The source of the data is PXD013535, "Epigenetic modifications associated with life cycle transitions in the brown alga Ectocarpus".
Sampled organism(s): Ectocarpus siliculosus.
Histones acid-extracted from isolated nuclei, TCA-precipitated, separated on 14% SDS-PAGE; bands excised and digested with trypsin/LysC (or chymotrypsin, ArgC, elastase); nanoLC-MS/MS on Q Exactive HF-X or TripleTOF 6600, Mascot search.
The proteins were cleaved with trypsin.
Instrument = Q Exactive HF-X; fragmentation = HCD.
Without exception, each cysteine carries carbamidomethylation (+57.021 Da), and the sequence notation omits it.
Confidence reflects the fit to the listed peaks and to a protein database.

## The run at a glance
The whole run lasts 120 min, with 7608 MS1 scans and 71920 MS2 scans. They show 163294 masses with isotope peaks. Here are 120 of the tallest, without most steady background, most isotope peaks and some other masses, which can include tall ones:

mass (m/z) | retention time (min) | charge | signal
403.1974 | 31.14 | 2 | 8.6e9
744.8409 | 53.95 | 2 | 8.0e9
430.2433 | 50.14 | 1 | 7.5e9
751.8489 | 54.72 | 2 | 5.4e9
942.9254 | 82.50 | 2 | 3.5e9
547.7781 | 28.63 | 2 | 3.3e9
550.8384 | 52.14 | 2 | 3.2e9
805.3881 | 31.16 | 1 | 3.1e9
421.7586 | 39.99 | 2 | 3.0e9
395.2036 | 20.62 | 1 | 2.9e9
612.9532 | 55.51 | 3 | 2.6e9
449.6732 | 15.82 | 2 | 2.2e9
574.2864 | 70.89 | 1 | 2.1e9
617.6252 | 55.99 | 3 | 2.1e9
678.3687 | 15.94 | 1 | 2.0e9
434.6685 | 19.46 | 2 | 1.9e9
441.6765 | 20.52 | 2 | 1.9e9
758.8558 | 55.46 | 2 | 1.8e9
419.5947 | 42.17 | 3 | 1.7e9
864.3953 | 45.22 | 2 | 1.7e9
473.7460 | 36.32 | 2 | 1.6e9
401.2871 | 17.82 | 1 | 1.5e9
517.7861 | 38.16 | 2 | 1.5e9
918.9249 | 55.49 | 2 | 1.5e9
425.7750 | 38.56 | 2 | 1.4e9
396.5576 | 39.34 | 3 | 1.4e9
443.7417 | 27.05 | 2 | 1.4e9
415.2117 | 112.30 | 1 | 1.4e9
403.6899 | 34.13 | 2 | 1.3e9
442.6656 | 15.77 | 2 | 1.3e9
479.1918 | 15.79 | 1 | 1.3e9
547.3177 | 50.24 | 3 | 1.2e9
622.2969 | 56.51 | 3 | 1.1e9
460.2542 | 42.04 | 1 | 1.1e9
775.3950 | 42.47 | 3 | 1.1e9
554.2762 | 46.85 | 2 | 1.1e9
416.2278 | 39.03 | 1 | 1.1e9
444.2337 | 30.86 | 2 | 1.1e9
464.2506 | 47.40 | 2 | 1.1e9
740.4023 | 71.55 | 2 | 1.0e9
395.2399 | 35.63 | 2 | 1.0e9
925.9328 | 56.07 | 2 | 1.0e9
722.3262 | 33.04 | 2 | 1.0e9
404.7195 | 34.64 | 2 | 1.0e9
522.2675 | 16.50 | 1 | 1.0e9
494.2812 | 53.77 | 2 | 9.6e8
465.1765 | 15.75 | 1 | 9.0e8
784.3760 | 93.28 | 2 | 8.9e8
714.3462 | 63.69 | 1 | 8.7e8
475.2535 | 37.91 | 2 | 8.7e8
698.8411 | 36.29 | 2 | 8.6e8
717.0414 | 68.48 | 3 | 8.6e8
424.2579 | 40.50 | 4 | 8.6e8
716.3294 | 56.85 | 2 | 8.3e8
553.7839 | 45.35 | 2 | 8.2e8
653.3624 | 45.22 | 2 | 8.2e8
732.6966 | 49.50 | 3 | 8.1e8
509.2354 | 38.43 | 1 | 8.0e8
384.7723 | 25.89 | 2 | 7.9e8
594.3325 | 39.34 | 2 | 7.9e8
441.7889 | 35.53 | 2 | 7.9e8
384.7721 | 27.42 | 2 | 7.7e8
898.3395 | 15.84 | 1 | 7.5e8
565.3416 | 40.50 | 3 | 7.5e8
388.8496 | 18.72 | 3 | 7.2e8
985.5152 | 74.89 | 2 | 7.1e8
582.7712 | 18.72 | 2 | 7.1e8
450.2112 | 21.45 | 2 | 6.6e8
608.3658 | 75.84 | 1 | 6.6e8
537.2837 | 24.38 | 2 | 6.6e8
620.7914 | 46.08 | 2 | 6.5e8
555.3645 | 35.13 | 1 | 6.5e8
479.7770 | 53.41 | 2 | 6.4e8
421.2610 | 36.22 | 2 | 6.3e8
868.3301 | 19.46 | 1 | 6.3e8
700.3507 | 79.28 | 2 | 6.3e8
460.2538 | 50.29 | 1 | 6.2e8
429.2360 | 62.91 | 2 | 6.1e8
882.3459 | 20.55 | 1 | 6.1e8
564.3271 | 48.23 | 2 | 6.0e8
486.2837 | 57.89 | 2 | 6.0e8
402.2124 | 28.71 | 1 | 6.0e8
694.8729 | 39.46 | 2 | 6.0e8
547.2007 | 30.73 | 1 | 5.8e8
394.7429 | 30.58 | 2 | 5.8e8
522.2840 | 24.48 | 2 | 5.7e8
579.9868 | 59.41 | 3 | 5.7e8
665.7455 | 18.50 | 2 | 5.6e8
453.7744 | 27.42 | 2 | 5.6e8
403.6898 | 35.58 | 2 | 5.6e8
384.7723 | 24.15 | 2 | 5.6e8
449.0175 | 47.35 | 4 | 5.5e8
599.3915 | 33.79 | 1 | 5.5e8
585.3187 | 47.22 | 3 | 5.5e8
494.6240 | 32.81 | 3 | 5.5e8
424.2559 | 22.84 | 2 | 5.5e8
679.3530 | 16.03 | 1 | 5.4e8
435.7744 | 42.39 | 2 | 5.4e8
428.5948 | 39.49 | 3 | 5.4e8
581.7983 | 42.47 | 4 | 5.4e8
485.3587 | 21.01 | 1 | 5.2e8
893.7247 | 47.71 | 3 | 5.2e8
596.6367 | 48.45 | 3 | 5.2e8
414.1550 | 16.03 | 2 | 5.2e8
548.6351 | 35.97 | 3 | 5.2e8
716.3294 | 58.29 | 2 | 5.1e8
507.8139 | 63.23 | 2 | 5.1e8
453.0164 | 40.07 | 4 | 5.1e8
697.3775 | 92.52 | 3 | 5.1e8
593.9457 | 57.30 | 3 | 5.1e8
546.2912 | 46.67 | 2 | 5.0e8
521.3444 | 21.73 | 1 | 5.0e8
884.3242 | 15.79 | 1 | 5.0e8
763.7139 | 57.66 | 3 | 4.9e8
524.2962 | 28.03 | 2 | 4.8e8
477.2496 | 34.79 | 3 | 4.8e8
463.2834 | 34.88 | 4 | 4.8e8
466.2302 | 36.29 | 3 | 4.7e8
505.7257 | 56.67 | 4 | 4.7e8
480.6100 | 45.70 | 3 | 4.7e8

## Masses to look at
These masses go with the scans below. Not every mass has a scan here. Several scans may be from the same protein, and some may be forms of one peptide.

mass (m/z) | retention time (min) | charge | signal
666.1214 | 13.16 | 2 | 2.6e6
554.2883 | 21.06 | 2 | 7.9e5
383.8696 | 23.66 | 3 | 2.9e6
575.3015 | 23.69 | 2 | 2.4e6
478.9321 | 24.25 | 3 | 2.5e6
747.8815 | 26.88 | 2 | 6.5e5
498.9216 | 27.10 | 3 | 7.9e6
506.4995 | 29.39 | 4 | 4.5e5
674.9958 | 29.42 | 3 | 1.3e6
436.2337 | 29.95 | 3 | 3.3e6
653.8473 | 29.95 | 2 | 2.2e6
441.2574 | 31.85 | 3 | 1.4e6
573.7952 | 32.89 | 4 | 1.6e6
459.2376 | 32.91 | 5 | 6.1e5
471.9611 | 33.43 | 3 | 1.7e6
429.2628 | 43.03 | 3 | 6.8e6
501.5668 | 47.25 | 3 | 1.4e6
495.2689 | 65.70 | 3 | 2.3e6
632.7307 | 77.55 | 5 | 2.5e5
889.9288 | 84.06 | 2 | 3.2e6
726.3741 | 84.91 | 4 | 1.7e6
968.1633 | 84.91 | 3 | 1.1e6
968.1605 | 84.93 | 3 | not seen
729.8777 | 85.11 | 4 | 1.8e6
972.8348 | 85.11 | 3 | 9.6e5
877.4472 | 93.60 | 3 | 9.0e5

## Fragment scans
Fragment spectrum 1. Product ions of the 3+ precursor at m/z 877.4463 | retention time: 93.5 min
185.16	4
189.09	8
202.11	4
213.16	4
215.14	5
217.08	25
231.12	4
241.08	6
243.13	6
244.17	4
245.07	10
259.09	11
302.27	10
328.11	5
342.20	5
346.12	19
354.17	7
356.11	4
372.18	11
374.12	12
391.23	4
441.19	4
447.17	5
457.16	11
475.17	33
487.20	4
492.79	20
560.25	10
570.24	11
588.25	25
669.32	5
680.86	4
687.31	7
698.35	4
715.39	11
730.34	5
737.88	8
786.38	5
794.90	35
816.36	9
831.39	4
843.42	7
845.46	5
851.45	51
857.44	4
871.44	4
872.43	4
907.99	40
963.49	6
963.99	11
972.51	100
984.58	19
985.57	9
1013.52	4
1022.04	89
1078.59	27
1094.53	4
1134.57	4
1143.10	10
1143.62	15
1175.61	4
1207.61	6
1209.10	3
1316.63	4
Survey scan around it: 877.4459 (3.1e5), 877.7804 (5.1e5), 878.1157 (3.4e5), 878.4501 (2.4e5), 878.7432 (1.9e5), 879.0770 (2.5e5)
Annotated peaks: y6 = 715.39, y8 = 984.58, y8++ = 492.79, y11++ = 680.86, y12++ = 737.88, y13++ = 794.90, y14++ = 851.45, y15++ = 907.99, y16++ = 972.51, y17++ = 1022.04, y18++ = 1078.59, y19++ = 1143.10, y20++ = 1207.61, b2 = 217.08, b3 = 346.12, b4 = 475.17, b5 = 588.25, b6 = 687.31, b7 = 816.36, y13-NH3++ = 786.38, y16-NH3++ = 963.99, y17-NH3++ = 1013.52, b3-H2O = 328.11, b4-H2O = 457.16, b5-H2O = 570.24, b6-H2O = 669.32, a2 = 189.09, a4 = 447.17, a5 = 560.25, precursor-H2O+++ = 871.44, int LV-CO = 185.16, int LV = 213.16, int EL-CO = 215.14, int EE-H2O = 241.08, int EL = 243.13, int DE = 245.07, int EE = 259.09, int ELV = 342.20, int EEL-H2O = 354.17, int DEE-H2O = 356.11, int EEL = 372.18, int DEE = 374.12, int DEEL = 487.20
Suggested sequence: TDEELVEIINNNFDLRPGCLLR (almost certain)

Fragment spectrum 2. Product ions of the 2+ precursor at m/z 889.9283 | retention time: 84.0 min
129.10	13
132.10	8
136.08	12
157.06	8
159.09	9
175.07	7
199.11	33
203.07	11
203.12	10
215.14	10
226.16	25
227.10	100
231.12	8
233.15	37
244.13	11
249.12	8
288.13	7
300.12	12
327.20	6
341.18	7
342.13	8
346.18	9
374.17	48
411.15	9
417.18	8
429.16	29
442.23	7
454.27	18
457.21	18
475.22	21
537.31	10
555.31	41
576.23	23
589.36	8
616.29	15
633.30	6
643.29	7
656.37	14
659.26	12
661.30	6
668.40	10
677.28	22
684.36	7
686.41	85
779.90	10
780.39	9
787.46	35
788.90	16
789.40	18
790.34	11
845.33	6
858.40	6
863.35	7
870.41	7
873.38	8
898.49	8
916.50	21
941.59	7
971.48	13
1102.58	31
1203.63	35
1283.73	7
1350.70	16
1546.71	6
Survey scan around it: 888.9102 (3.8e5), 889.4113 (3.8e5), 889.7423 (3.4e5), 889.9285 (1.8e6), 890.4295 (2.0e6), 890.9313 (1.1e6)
Annotated peaks: y1 = 132.10, y2 = 233.15, y5 = 589.36, y6 = 686.41, y7 = 787.46, y8 = 916.50, y9 = 1102.58, y10 = 1203.63, y11 = 1350.70, y13++ = 788.90, b2 = 203.07, b3 = 300.12, b4 = 429.16, b5 = 576.23, b6 = 677.28, b7 = 863.35, b13 = 1546.71, y2-H2O = 215.14, y6-H2O = 668.40, y8-H2O = 898.49, y13-H2O++ = 779.90, y13-NH3++ = 780.39, b4-H2O = 411.15, a2 = 175.07, int TP = 199.11, int PK = 226.16, int PE = 227.10, int KD = 244.13, int FT = 249.12, int TW = 288.13, int TPK = 327.20, int PKD = 341.18, int DPE = 342.13, int PEF = 374.17, int PKDL = 454.27, int PEFT = 475.22, int PKDLT = 555.31, int PEFTW = 661.30, int PEFTWE = 790.34, immonium W = 159.09, y13++ isotope = 789.40
Suggested sequence: SDPEFTWETPKDLTL (almost certain)

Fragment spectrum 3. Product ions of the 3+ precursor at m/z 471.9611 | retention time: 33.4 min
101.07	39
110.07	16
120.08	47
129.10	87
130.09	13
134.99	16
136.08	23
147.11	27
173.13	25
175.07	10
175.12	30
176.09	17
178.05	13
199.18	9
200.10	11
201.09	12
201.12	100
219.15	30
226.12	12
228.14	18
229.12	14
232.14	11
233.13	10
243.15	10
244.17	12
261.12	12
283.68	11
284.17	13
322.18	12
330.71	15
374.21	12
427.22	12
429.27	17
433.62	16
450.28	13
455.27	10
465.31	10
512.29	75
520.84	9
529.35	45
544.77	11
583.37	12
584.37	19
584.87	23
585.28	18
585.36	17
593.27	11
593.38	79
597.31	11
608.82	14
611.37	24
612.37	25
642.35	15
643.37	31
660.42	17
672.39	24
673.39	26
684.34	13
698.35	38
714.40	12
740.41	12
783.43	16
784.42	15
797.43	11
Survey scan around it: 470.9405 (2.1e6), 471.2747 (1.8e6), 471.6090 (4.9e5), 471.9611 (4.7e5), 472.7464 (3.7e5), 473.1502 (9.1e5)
Annotated peaks: y1 = 147.11, y3 = 450.28, y5 = 660.42, y5++ = 330.71, y8++ = 529.35, y9++ = 593.38, y10+++ = 433.62, b2 = 229.12, y1-H2O = 129.10, y1-NH3 = 130.09, y8-NH3++ = 520.84, y9-NH3++ = 584.87, a2 = 201.12, immonium Q = 101.07, immonium F = 120.08
Suggested sequence: DLQLRKPIFRK (highly likely)

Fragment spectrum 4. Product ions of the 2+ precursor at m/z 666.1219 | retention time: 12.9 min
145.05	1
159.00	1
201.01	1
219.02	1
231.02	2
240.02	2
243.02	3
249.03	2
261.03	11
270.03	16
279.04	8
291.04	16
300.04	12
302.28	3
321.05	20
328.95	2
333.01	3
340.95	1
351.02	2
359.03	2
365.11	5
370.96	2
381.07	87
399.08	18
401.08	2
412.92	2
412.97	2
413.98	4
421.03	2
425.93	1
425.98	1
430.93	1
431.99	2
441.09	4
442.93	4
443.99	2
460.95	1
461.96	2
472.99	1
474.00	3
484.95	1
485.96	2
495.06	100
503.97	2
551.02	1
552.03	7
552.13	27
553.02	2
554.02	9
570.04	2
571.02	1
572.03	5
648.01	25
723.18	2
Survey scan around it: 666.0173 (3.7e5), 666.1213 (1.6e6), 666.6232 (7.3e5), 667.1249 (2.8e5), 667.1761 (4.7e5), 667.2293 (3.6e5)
Annotated peaks: no assignments
Suggested sequence: none found

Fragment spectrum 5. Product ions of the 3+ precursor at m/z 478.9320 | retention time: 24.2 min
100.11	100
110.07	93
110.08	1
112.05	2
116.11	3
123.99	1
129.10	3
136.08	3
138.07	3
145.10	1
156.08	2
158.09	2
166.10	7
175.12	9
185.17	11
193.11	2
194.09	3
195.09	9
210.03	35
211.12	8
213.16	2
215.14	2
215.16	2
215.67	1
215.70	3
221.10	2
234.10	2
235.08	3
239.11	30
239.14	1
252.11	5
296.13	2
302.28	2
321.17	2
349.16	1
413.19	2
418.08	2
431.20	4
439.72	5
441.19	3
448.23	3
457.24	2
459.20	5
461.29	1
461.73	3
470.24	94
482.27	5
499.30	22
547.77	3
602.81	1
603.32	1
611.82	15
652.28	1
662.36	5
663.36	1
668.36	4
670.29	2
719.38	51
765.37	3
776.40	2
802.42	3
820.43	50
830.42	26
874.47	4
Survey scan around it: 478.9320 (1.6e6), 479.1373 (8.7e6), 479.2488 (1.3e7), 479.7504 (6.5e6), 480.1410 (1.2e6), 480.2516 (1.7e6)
Annotated peaks: y4 = 461.29, y9 = 874.47, y13++ = 611.82, y14++ = 668.36, b2 = 213.16, y1-H2O = 129.10, y13-H2O++ = 602.81, a2 = 185.17, immonium H = 110.07, y13-H2O++ isotope = 603.32
Suggested sequence: VIGGPHGDAGLTGRK (less likely)

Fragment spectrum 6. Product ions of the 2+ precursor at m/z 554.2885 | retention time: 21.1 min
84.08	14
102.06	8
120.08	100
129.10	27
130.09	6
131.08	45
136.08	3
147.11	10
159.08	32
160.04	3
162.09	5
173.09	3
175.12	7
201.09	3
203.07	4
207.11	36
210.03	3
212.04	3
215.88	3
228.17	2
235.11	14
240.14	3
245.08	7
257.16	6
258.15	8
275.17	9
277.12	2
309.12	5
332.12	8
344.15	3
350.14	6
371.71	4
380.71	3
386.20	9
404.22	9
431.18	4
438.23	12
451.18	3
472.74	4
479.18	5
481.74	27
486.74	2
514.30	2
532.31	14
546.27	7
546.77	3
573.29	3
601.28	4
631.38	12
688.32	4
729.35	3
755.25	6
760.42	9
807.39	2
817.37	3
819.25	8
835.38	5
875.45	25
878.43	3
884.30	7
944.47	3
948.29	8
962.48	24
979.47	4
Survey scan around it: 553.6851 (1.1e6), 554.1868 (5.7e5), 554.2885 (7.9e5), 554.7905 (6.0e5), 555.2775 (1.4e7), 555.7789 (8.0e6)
Annotated peaks: y1 = 175.12, y5 = 573.29, y7 = 807.39, y8 = 878.43, y9 = 979.47, immonium K-NH3 = 84.08, immonium F = 120.08, immonium Y = 136.08
Suggested sequence: KTAAYGHFGR (almost certain)

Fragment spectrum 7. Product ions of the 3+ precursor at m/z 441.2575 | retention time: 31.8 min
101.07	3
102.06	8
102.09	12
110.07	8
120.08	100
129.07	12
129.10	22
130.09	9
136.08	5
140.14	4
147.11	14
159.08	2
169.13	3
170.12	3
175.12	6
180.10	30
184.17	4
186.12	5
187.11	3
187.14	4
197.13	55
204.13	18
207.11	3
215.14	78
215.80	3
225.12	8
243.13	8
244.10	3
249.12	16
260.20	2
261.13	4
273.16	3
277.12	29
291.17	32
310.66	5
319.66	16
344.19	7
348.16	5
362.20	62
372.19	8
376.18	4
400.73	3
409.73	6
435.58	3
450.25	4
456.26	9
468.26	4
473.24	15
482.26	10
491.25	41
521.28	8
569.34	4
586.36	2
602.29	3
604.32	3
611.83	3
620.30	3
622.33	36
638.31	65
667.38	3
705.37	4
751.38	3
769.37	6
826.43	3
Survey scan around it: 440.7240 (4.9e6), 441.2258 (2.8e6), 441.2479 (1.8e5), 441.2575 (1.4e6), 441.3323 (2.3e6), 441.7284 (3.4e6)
Annotated peaks: y1 = 147.11, y2 = 260.20, b4 = 456.26, b5 = 569.34, b7 = 826.43, b8++ = 482.26, y1-H2O = 129.10, y1-NH3 = 130.09, precursor-NH3+++ = 435.58, immonium Q = 101.07, immonium E = 102.06, immonium H = 110.07
Suggested sequence: IRADLQEHVIK (highly likely)
Probable second peptide in the scan: EIFEASGK [z=2] - y2 = 204.13, b2 = 243.13, y3 = 291.17, y4 = 362.20, y5 = 491.25, y6 = 638.31

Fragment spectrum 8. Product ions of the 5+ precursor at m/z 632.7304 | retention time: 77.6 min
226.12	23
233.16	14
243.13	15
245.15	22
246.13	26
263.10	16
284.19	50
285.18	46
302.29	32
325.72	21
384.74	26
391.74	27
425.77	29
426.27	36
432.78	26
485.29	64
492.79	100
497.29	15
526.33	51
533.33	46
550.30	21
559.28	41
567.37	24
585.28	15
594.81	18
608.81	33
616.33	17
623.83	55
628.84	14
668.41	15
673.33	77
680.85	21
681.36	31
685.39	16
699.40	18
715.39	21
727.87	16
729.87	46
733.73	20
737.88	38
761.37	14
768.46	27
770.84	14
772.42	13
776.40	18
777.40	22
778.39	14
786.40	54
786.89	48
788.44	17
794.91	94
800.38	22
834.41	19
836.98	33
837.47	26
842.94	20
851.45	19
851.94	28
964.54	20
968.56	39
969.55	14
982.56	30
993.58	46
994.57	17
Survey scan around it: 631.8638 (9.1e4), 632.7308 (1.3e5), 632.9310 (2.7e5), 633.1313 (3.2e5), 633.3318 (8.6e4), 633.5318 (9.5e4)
Against scan 1, the neutral mass is about 529.30 Da heavier. Recurring here: that scan's y6, y8++, y11++, y12++, y13++ and y14++.
Annotated peaks: y6 = 715.39, y8++ = 492.79, y9++ = 550.30, y10++ = 623.83, y11++ = 680.85, y12++ = 737.88, y13++ = 794.91, y14++ = 851.45, b10++ = 559.28, b11++ = 608.81, b12++ = 673.33, b13++ = 729.87, b14++ = 786.40, y14-NH3++ = 842.94, b14-H2O++ = 777.40, y11++ isotope = 681.36
Suggested sequence: TRSGKTDEELVEIINNNFDLRPGCLLR (highly likely)

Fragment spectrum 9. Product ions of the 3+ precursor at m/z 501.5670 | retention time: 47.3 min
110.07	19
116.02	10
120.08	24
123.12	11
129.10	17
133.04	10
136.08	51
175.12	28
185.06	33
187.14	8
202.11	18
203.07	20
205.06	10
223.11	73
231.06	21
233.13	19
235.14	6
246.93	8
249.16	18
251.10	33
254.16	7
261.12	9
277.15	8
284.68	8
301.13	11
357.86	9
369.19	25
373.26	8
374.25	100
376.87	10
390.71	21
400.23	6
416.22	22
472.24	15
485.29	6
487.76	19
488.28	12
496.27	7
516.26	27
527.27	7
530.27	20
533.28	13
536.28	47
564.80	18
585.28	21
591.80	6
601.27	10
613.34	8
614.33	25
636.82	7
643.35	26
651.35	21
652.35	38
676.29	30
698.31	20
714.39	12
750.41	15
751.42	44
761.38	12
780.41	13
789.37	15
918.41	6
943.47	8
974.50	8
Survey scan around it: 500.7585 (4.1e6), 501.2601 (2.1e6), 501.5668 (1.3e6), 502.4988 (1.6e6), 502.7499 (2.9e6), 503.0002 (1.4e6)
Annotated peaks: y1 = 175.12, y4 = 416.22, y5 = 530.27, y6 = 643.35, y7 = 780.41, y7++ = 390.71, y8 = 943.47, y8++ = 472.24, y11++ = 636.82, b2 = 231.06, a2 = 203.07, immonium H = 110.07, immonium Y = 136.08
Suggested sequence: DDDTIYHLNPSGR (almost certain)

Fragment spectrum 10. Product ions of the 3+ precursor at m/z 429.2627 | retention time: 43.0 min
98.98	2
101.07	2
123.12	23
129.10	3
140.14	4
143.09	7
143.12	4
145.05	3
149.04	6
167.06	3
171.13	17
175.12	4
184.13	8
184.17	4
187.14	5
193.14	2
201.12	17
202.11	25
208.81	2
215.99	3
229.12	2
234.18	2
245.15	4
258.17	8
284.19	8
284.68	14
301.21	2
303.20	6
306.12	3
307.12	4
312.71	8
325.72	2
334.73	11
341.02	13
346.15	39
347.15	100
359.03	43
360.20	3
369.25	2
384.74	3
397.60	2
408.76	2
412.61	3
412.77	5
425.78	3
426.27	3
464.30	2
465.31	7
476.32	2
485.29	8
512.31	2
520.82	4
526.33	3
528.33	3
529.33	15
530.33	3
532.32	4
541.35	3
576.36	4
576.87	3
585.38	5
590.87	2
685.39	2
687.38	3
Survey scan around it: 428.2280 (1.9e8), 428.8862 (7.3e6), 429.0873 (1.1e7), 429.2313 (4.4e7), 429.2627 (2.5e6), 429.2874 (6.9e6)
Against scan 3, this peptide measures about 128.10 Da lighter. Recurring here: scan 3's b2. Moved by the same mass, divided by the ion's charge: that scan's y5 to 532.32 (y4 here), y8++ to 465.31 (y7++ here), y9++ to 529.33 (y8++ here).
Annotated peaks: y1 = 175.12, y4 = 532.32, y6++ = 408.76, y7++ = 465.31, y8++ = 529.33, b2 = 229.12, y8-NH3++ = 520.82, a2 = 201.12, immonium Q = 101.07
Suggested sequence: DLQLRKPIFR (highly likely)

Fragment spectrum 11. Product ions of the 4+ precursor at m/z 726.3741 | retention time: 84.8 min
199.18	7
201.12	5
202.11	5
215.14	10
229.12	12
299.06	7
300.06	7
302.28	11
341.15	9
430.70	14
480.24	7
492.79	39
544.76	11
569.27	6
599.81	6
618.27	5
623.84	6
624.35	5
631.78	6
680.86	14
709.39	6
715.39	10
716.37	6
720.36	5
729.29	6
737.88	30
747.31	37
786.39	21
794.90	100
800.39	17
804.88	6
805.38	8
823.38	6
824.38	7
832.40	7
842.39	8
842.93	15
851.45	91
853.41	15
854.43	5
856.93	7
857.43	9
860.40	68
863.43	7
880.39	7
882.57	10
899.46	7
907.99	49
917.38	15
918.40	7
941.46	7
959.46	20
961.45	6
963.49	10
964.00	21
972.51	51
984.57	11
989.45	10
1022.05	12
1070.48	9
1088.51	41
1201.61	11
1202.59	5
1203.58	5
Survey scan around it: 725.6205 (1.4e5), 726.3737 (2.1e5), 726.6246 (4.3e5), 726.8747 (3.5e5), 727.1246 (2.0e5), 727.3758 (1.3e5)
Relative to scan 8, this peptide measures about 257.15 Da lighter. Shared peaks include scan 8's y6, y8++, y10++, y11++, y12++, y13++ and y14++. Moved by the same mass, divided by the ion's charge: scan 8's b10++ to 430.70 (b8++ here), b11++ to 480.24 (b9++ here), b12++ to 544.76 (b10++ here).
Annotated peaks: y6 = 715.39, y8 = 984.57, y8++ = 492.79, y10++ = 623.84, y11++ = 680.86, y12++ = 737.88, y13++ = 794.90, y14++ = 851.45, y15++ = 907.99, y16++ = 972.51, y17++ = 1022.05, b6 = 618.27, b7 = 747.31, b8 = 860.40, b8++ = 430.70, b9 = 959.46, b9++ = 480.24, b10 = 1088.51, b10++ = 544.76, y13-NH3++ = 786.39, y14-NH3++ = 842.93, y16-NH3++ = 964.00, b8-H2O = 842.39, b9-H2O = 941.46, a8 = 832.40, int VE-CO = 201.12, int VE = 229.12
Suggested sequence: SGKTDEELVEIINNNFDLRPGCLLR (almost certain)

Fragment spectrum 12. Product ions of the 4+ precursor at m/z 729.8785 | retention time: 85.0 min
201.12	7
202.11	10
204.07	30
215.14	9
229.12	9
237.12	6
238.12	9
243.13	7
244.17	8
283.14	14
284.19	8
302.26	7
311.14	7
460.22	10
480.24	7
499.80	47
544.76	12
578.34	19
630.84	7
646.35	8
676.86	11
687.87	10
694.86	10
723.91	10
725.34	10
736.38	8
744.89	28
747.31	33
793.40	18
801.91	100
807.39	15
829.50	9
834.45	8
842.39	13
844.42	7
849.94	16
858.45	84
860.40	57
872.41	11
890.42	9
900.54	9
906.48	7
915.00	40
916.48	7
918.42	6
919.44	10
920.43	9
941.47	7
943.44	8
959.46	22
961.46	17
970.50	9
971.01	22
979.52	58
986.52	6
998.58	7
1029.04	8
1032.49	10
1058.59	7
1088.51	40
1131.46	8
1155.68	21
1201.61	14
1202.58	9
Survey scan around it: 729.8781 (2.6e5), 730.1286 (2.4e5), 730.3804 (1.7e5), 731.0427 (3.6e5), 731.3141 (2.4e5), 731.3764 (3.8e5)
Compared with scan 11, the neutral mass is about 14.02 Da heavier. The peaks in common include scan 11's b7, b8, b9, b9++, b10 and b10++. Moved by the same mass, divided by the ion's charge: scan 11's y8 to 998.58, y8++ to 499.80, y10++ to 630.84, y11++ to 687.87, y12++ to 744.89.
Annotated peaks: y8 = 998.58, y8++ = 499.80, y10++ = 630.84, y11++ = 687.87, y12++ = 744.89, y13++ = 801.91, y14++ = 858.45, y15++ = 915.00, y16++ = 979.52, y17++ = 1029.04, b7 = 747.31, b8 = 860.40, b9 = 959.46, b9++ = 480.24, b10 = 1088.51, b10++ = 544.76, b11 = 1201.61, y12-NH3++ = 736.38, y13-NH3++ = 793.40, y14-NH3++ = 849.94, y15-NH3++ = 906.48, y16-H2O++ = 970.50, y16-NH3++ = 971.01, b8-H2O = 842.39, b9-H2O = 941.47, int VE-CO = 201.12, int EL-CO = 215.14, int VE = 229.12, int EL = 243.13
Suggested sequence: SGKTDEELVEIINNNFDLR[Methyl]PGCLLR (more likely than not) / SGKTDEELVEIINNNFDLRPGCLLR[Methyl] (less likely)

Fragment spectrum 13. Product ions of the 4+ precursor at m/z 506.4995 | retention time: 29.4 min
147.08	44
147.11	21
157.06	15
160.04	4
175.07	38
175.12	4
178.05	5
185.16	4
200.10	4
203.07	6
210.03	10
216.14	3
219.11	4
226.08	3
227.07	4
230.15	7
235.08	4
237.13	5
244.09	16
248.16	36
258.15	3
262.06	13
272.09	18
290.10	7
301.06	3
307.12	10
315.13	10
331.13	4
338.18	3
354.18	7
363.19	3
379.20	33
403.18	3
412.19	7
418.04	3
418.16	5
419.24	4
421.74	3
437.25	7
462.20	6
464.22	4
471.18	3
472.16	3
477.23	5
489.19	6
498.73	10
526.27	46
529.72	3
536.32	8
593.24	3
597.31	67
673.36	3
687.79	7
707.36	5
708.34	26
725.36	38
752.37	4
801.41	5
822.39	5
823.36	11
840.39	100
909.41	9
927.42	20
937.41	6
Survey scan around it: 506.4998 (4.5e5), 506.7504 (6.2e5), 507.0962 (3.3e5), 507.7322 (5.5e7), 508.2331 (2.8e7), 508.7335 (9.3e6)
Annotated peaks: y1 = 147.11, y4 = 477.23, y9++ = 529.72, y12++ = 687.79, b2 = 237.13, b3 = 338.18, b4 = 437.25, b5 = 536.32, b8++ = 419.24, y2-H2O = 258.15
Suggested sequence: VHTVVISTQHDDDVSNEK (highly likely)

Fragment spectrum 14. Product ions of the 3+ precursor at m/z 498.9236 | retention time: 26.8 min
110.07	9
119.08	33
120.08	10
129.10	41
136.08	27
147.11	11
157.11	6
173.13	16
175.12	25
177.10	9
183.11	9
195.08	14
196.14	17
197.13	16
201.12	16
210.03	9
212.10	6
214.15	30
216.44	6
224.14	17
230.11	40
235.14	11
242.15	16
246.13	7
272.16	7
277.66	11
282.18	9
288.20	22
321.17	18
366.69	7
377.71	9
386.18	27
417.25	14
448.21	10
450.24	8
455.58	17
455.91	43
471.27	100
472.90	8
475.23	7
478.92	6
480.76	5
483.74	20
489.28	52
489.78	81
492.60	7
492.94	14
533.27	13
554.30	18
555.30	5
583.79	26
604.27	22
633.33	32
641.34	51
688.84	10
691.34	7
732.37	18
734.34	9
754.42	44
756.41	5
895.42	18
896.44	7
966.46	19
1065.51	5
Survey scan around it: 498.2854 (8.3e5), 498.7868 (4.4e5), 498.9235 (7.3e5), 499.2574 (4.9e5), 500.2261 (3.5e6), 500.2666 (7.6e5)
Annotated peaks: y1 = 175.12, y4 = 475.23, y5 = 604.27, y6 = 732.37, y6++ = 366.69, y7 = 895.42, y7++ = 448.21, y8 = 966.46, y8++ = 483.74, y9++ = 533.27, y10++ = 583.79, y11++ = 633.33, b2 = 230.11, y1-H2O = 157.11, y12-NH3++ = 688.84, b2-H2O = 212.10, int TVA = 272.16, immonium Y = 136.08
Suggested sequence: TQVTVAYKEENGR (almost certain)
Probable second peptide in the scan: QLISHEIR [z=2] - b2 = 242.15, y2 = 288.20, y3 = 417.25, y4 = 554.30, y5 = 641.34, y6 = 754.42

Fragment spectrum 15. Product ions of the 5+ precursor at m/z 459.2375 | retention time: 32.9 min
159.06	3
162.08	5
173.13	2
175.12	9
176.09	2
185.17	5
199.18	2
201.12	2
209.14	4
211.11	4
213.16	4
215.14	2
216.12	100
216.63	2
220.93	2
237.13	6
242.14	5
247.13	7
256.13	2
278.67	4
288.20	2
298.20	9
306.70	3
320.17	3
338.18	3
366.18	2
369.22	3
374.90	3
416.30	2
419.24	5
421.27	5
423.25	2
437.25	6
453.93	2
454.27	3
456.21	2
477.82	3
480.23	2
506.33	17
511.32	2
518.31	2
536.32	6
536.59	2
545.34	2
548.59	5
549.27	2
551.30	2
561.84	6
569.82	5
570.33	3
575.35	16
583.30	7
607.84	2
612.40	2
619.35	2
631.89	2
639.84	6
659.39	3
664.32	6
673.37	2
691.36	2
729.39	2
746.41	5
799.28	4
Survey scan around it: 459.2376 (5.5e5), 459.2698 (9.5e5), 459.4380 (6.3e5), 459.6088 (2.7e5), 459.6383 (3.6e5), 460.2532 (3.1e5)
Relative to scan 13, the neutral mass is about 269.18 Da heavier. Shared peaks include that scan's b2, b3, b4 and b5. Moved by the same mass, divided by the ion's charge: scan 13's y1 to 416.30 (y3 here), y4 to 746.41 (y6 here), y9++ to 664.32 (y11++ here).
Annotated peaks: y1 = 175.12, y2 = 288.20, y3 = 416.30, y4 = 545.34, y5 = 659.39, y6 = 746.41, y7++ = 423.25, y11++ = 664.32, y14+++ = 548.59, b2 = 237.13, b3 = 338.18, b4 = 437.25, b5 = 536.32, y6-NH3 = 729.39, b3-H2O = 320.17, b5-H2O = 518.31, a2 = 209.14
Suggested sequence: VHTVVISTQHDDDVSNEKIR (almost certain)

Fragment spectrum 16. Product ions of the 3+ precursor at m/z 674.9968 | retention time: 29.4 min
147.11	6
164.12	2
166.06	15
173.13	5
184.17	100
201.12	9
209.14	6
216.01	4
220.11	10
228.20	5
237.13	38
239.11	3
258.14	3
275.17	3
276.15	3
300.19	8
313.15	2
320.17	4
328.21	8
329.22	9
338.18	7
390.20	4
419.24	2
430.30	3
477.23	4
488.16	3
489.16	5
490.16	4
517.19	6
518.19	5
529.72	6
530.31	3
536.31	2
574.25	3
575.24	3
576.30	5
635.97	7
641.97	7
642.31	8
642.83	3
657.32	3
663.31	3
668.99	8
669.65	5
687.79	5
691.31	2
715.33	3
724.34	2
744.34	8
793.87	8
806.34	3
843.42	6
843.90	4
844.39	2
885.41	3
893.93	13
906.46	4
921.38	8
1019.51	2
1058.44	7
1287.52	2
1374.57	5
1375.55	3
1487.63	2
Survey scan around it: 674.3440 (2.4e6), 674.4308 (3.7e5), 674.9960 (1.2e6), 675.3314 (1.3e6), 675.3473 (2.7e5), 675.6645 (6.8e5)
The same neutral mass as scan 13, in a different charge state and at about the same time. Shared peaks include that scan's b2, b3, b5, b8++, y1, y4, y9++ and y12++.
Annotated peaks: y1 = 147.11, y2 = 276.15, y3 = 390.20, y4 = 477.23, y5 = 576.30, y6 = 691.31, y7 = 806.34, y8 = 921.38, y9 = 1058.44, y9++ = 529.72, y11 = 1287.52, y12 = 1374.57, y12++ = 687.79, y13 = 1487.63, y13++ = 744.34, y14++ = 793.87, y15++ = 843.42, y16++ = 893.93, y17+++ = 641.97, b2 = 237.13, b3 = 338.18, b5 = 536.31, b8++ = 419.24, b13++ = 724.34, y2-H2O = 258.14, y16-NH3++ = 885.41, b3-H2O = 320.17, b13-H2O++ = 715.33, a2 = 209.14, precursor-H2O+++ = 668.99, int TVV = 300.19
Suggested sequence: VHTVVISTQHDDDVSNEK (almost certain)

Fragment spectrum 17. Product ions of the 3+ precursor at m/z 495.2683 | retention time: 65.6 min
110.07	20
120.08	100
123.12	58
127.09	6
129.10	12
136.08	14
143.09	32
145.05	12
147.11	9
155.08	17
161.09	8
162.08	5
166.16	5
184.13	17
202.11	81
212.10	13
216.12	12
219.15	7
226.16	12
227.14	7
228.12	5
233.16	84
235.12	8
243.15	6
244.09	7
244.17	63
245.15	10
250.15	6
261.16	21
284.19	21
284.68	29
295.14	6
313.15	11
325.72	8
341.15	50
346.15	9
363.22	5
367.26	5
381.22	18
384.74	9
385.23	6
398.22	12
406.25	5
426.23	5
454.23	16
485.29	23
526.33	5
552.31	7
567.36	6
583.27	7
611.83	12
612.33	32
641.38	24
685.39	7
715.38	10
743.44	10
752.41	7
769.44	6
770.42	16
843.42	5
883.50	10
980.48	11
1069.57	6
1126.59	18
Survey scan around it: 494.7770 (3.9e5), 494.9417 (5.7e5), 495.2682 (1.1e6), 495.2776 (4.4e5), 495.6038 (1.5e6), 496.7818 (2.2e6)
Annotated peaks: no assignments
Suggested sequence: no confident match

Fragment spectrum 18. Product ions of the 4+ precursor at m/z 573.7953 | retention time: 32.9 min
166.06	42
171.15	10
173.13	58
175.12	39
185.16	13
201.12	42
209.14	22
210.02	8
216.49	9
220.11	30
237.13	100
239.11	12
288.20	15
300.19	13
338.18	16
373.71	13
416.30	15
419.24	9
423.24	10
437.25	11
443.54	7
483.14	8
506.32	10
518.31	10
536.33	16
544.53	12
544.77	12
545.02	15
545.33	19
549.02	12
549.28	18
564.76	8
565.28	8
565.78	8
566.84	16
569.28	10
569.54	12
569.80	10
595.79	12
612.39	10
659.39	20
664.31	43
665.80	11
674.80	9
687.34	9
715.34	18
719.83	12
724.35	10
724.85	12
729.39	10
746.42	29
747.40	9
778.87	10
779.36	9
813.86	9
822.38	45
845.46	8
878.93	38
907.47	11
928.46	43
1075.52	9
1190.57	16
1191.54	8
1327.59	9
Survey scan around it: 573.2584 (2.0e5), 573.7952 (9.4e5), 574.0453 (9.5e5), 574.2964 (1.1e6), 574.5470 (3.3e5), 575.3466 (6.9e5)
The same neutral mass as scan 15, in a different charge state and at about the same time. Shared peaks include scan 15's b5, y1, y2, y3, y5, y6, y7++ and y11++.
Annotated peaks: y1 = 175.12, y2 = 288.20, y3 = 416.30, y5 = 659.39, y6 = 746.42, y6++ = 373.71, y7++ = 423.24, y10 = 1190.57, y10++ = 595.79, y11++ = 664.31, y13++ = 778.87, y14++ = 822.38, y15++ = 878.93, y16++ = 928.46, b2 = 237.13, b3 = 338.18, b4 = 437.25, b5 = 536.33, b13++ = 724.35, y6-NH3 = 729.39, y12-NH3++ = 719.83, b4-H2O = 419.24, b5-H2O = 518.31, b13-H2O++ = 715.34, a2 = 209.14, precursor-NH3++++ = 569.54, int TV-CO = 173.13, int TV = 201.12, int HT = 239.11, int TVV = 300.19, precursor-NH3++++ isotope = 569.80, b13++ isotope = 724.85
Suggested sequence: VHTVVISTQHDDDVSNEKIR (almost certain)

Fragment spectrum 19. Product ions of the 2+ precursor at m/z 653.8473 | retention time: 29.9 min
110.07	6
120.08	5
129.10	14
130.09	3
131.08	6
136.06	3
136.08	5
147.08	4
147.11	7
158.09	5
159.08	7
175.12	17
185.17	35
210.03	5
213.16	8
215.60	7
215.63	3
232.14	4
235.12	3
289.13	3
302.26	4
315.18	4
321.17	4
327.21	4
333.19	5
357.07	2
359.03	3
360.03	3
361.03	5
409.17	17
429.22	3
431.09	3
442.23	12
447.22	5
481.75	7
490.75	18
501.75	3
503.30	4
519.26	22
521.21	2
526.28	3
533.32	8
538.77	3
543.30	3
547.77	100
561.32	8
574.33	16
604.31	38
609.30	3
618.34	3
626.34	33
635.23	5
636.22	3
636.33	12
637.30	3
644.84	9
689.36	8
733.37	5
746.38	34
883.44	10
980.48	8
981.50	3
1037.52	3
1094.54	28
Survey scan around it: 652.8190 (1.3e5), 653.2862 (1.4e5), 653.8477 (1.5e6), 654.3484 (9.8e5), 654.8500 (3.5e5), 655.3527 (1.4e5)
Annotated peaks: y1 = 175.12, y2 = 232.14, y3 = 333.19, y5 = 503.30, y6 = 574.33, y7 = 689.36, y8 = 746.38, y9 = 883.44, y9++ = 442.23, y10 = 980.48, y10++ = 490.75, y11 = 1037.52, y11++ = 519.26, y12 = 1094.54, y12++ = 547.77, y13++ = 604.31, b2 = 213.16, b4 = 327.21, b6 = 561.32, b7 = 618.34, b8 = 733.37, y1-NH3 = 158.09, y3-H2O = 315.18, y10-H2O++ = 481.75, y12-H2O++ = 538.77, b6-H2O = 543.30, a2 = 185.17, a6 = 533.32, precursor-H2O++ = 644.84, int TG-CO = 131.08, int TG = 159.08, int PH = 235.12, immonium H = 110.07
Suggested sequence: VIGGPHGDAGLTGR (almost certain)

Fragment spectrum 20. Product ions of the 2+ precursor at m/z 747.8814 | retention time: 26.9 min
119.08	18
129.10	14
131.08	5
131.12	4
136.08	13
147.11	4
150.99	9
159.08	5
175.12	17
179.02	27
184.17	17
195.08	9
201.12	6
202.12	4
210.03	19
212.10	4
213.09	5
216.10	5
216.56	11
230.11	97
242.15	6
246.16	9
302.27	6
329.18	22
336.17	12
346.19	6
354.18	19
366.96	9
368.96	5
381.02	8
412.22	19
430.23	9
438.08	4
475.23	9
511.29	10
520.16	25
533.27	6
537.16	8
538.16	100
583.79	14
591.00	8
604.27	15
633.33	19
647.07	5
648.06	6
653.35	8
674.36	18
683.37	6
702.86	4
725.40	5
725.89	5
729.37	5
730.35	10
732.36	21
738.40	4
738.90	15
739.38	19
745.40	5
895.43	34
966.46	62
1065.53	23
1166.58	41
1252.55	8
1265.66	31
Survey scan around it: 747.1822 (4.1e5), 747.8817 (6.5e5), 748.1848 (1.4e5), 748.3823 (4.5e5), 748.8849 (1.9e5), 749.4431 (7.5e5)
The same neutral mass as scan 14, in a different charge state and at about the same time. Recurring here: scan 14's y4, y5, y6, y7, y8, y9++, y10++ and y11++.
Annotated peaks: y1 = 175.12, y3 = 346.19, y4 = 475.23, y5 = 604.27, y6 = 732.36, y7 = 895.43, y8 = 966.46, y9 = 1065.53, y9++ = 533.27, y10 = 1166.58, y10++ = 583.79, y11 = 1265.66, y11++ = 633.33, b2 = 230.11, b3 = 329.18, b4 = 430.23, b2-H2O = 212.10, b2-NH3 = 213.09, b4-H2O = 412.22, b5-H2O = 511.29, b7-H2O = 745.40, a2 = 202.12, precursor-NH3++ = 739.38, int VT = 201.12, immonium Y = 136.08
Suggested sequence: TQVTVAYKEENGR (almost certain)

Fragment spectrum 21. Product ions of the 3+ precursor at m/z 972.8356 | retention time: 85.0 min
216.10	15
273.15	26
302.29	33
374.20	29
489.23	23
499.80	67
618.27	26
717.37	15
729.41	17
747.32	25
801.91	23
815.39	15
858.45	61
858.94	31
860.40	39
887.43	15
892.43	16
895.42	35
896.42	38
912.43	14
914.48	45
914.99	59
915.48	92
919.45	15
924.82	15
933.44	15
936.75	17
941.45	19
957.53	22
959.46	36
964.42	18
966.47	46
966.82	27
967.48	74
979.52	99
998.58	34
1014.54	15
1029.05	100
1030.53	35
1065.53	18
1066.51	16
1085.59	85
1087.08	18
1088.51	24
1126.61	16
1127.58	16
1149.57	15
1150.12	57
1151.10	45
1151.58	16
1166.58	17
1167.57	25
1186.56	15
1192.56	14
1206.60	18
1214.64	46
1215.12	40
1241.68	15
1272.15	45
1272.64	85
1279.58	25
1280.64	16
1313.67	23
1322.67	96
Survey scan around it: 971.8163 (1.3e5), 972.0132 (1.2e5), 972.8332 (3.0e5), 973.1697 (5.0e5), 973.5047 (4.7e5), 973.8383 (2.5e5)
Compared with scan 11, the neutral mass is about 14.02 Da heavier. Shared peaks include that scan's b6, b7, b8, b9 and b10. Moved by the same mass, divided by the ion's charge: that scan's y6 to 729.41, y8 to 998.58, y8++ to 499.80, y13++ to 801.91, y14++ to 858.45.
Annotated peaks: y6 = 729.41, y8 = 998.58, y8++ = 499.80, y13++ = 801.91, y14++ = 858.45, y15++ = 914.99, y16++ = 979.52, y17++ = 1029.05, y18++ = 1085.59, y19++ = 1150.12, y20++ = 1214.64, y21++ = 1272.15, y22++ = 1322.67, y23+++ = 924.82, b3 = 273.15, b4 = 374.20, b5 = 489.23, b6 = 618.27, b7 = 747.32, b8 = 860.40, b9 = 959.46, b10 = 1088.51, y22-H2O++ = 1313.67, b9-H2O = 941.45, precursor-H2O+++ = 966.82
Suggested sequence: SGKTDEELVEIINNNFDLRPGCLLR[Methyl] (more likely than not) / SGKTDEELVEIINNNFDLR[Methyl]PGCLLR (less likely)

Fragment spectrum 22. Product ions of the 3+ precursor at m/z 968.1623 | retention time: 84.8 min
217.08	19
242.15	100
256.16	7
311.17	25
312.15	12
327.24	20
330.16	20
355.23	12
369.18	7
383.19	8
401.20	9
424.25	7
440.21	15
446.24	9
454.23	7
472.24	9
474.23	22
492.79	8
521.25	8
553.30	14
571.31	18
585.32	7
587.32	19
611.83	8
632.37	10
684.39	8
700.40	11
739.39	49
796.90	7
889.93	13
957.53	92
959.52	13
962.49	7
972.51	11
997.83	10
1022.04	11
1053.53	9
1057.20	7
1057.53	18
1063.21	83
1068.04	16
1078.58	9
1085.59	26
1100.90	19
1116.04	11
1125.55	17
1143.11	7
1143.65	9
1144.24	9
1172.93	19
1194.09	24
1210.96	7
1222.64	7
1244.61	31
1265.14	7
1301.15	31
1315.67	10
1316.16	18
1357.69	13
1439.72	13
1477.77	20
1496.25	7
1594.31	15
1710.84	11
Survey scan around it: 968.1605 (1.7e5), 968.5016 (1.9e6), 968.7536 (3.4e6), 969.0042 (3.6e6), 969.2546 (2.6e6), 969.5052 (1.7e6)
The same neutral mass as scan 11, at another charge and at about the same time. Shared peaks include scan 11's y8++, y16++ and y17++.
Annotated peaks: y8++ = 492.79, y16++ = 972.51, y17++ = 1022.04, y18++ = 1078.58, y19++ = 1143.11, y21++ = 1265.14, y22++ = 1315.67, precursor-NH3+++ = 962.49, y22++ isotope = 1316.16
Suggested sequence: SGKTDEELVEIINNNFDLRPGCLLR (highly likely)
Probable second peptide in the scan: VAALSELPVNYILTHDSIGVGEDGPTHQPVETVSGLR [z=4] - b3 = 242.15, b4 = 355.23, b6 = 571.31, y6 = 632.37, b7 = 684.39, y9 = 957.53, y10 = 1085.59, y14 = 1477.77

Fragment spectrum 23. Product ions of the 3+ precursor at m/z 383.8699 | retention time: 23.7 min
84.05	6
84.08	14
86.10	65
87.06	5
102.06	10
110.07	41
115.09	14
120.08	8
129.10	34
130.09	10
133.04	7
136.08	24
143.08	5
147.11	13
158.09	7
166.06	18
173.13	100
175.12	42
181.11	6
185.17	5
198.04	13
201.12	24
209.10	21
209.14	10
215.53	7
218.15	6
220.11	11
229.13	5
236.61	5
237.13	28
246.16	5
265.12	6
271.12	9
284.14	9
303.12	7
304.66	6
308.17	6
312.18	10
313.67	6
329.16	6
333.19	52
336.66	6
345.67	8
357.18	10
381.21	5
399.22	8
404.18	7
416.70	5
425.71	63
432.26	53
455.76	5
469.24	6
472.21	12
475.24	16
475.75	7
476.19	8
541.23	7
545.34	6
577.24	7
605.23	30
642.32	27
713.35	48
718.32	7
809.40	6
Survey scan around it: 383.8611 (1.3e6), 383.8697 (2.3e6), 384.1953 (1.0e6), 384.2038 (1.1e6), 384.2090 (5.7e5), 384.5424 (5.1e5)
Annotated peaks: y1 = 175.12, y2 = 312.18, y3 = 472.21, y3++ = 236.61, y5 = 642.32, y6 = 713.35, y6++ = 357.18, y7++ = 425.71, y7+++ = 284.14, b2 = 201.12, y1-NH3 = 158.09, a2 = 173.13, int HA-CO = 181.11, int HA = 209.10, int VH-CO = 209.14, int VH = 237.13, int VHA = 308.17, immonium L/I = 86.10, immonium H = 110.07, immonium C(cam) = 133.04
Suggested sequence: SLVHAGLCHR (almost certain)
Probable second peptide in the scan: GRDM[Oxidation]ELVSAR [z=3] - y2 = 246.16, b3 = 329.16, y3 = 333.19, y4 = 432.26, b4 = 476.19, y5 = 545.34, b5 = 605.23, b6 = 718.32

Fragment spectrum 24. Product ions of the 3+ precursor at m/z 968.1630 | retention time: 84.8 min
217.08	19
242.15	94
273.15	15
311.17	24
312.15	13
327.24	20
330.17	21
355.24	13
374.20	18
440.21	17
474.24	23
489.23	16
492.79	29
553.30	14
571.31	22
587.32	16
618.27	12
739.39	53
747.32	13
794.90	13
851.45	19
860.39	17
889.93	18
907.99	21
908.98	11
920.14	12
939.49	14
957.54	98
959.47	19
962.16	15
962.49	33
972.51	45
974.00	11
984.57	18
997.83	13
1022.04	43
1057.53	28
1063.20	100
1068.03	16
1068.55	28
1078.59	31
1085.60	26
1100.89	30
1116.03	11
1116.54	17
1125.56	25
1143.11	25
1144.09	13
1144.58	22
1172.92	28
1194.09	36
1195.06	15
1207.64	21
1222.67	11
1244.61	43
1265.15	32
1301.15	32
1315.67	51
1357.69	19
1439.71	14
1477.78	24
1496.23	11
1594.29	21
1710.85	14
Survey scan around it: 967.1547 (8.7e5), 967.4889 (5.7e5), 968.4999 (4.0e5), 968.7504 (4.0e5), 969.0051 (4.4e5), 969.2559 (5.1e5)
Same neutral mass as scan 11, at another charge and at about the same time. The peaks in common include that scan's b9, y8, y8++, y13++, y14++, y15++, y16++ and y17++.
Annotated peaks: y8 = 984.57, y8++ = 492.79, y13++ = 794.90, y14++ = 851.45, y15++ = 907.99, y16++ = 972.51, y17++ = 1022.04, y18++ = 1078.59, y19++ = 1143.11, y20++ = 1207.64, y21++ = 1265.15, y22++ = 1315.67, y23+++ = 920.14, b3 = 273.15, b4 = 374.20, b5 = 489.23, b6 = 618.27, b7 = 747.32, b8 = 860.39, b9 = 959.47, precursor-H2O+++ = 962.16, precursor-NH3+++ = 962.49
Suggested sequence: SGKTDEELVEIINNNFDLRPGCLLR (highly likely)
Probable second peptide in the scan: VAALSELPVNYILTHDSIGVGEDGPTHQPVETVSGLR [z=4] - b3 = 242.15, b4 = 355.24, b6 = 571.31, y9 = 957.54, y10 = 1085.60, y14 = 1477.78

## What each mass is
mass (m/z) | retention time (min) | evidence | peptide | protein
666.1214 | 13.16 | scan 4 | unknown | -
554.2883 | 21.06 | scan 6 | KTAAYGHFGR | SAMS1
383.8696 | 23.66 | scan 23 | SLVHAGLCHR | SAMS1
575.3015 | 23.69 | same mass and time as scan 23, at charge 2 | SLVHAGLCHR | SAMS1
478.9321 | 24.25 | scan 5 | VIGGPHGDAGLTGRK (only a guess) | SAMS1, if the peptide is right
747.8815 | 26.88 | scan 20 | TQVTVAYKEENGR | SAMS1
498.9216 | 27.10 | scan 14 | TQVTVAYKEENGR | SAMS1
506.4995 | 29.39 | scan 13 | VHTVVISTQHDDDVSNEK | SAMS1
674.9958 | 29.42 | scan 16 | VHTVVISTQHDDDVSNEK | SAMS1
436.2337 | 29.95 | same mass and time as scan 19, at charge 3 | VIGGPHGDAGLTGR | SAMS1
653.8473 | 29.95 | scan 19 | VIGGPHGDAGLTGR | SAMS1
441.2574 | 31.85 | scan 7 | IRADLQEHVIK | SAMS1
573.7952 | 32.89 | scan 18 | VHTVVISTQHDDDVSNEKIR | SAMS1
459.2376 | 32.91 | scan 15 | VHTVVISTQHDDDVSNEKIR | SAMS1
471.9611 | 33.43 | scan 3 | DLQLRKPIFRK | SAMS1
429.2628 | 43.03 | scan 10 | DLQLRKPIFR | SAMS1
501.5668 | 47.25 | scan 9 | DDDTIYHLNPSGR | SAMS1
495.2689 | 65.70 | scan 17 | unknown | -
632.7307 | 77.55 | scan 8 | TRSGKTDEELVEIINNNFDLRPGCLLR | SAMS1
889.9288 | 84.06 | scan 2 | SDPEFTWETPKDLTL | SAMS1
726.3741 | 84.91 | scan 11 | SGKTDEELVEIINNNFDLRPGCLLR | SAMS1
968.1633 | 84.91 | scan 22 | SGKTDEELVEIINNNFDLRPGCLLR | SAMS1
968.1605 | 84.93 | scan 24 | SGKTDEELVEIINNNFDLRPGCLLR | SAMS1
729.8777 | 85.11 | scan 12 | SGKTDEELVEIINNNFDLR[Methyl]PGCLLR (site uncertain) | SAMS1
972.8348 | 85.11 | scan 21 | SGKTDEELVEIINNNFDLRPGCLLR[Methyl] (site uncertain) | SAMS1
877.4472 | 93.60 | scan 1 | TDEELVEIINNNFDLRPGCLLR | SAMS1

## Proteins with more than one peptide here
- Scans 1, 2, 3, 6, 7, 8, 9, 10, 11, 12, 13, 14, 15, 16, 18, 19, 20, 21, 22, 23 and 24: 14 peptides of S-adenosylmethionine synthase (SAMS1, D7FN56). These scans cover residues 178-190, 196-224, 233-245, 247-260, 300-309 and 336-397 of its 397 residues. Scan 5 may belong here too.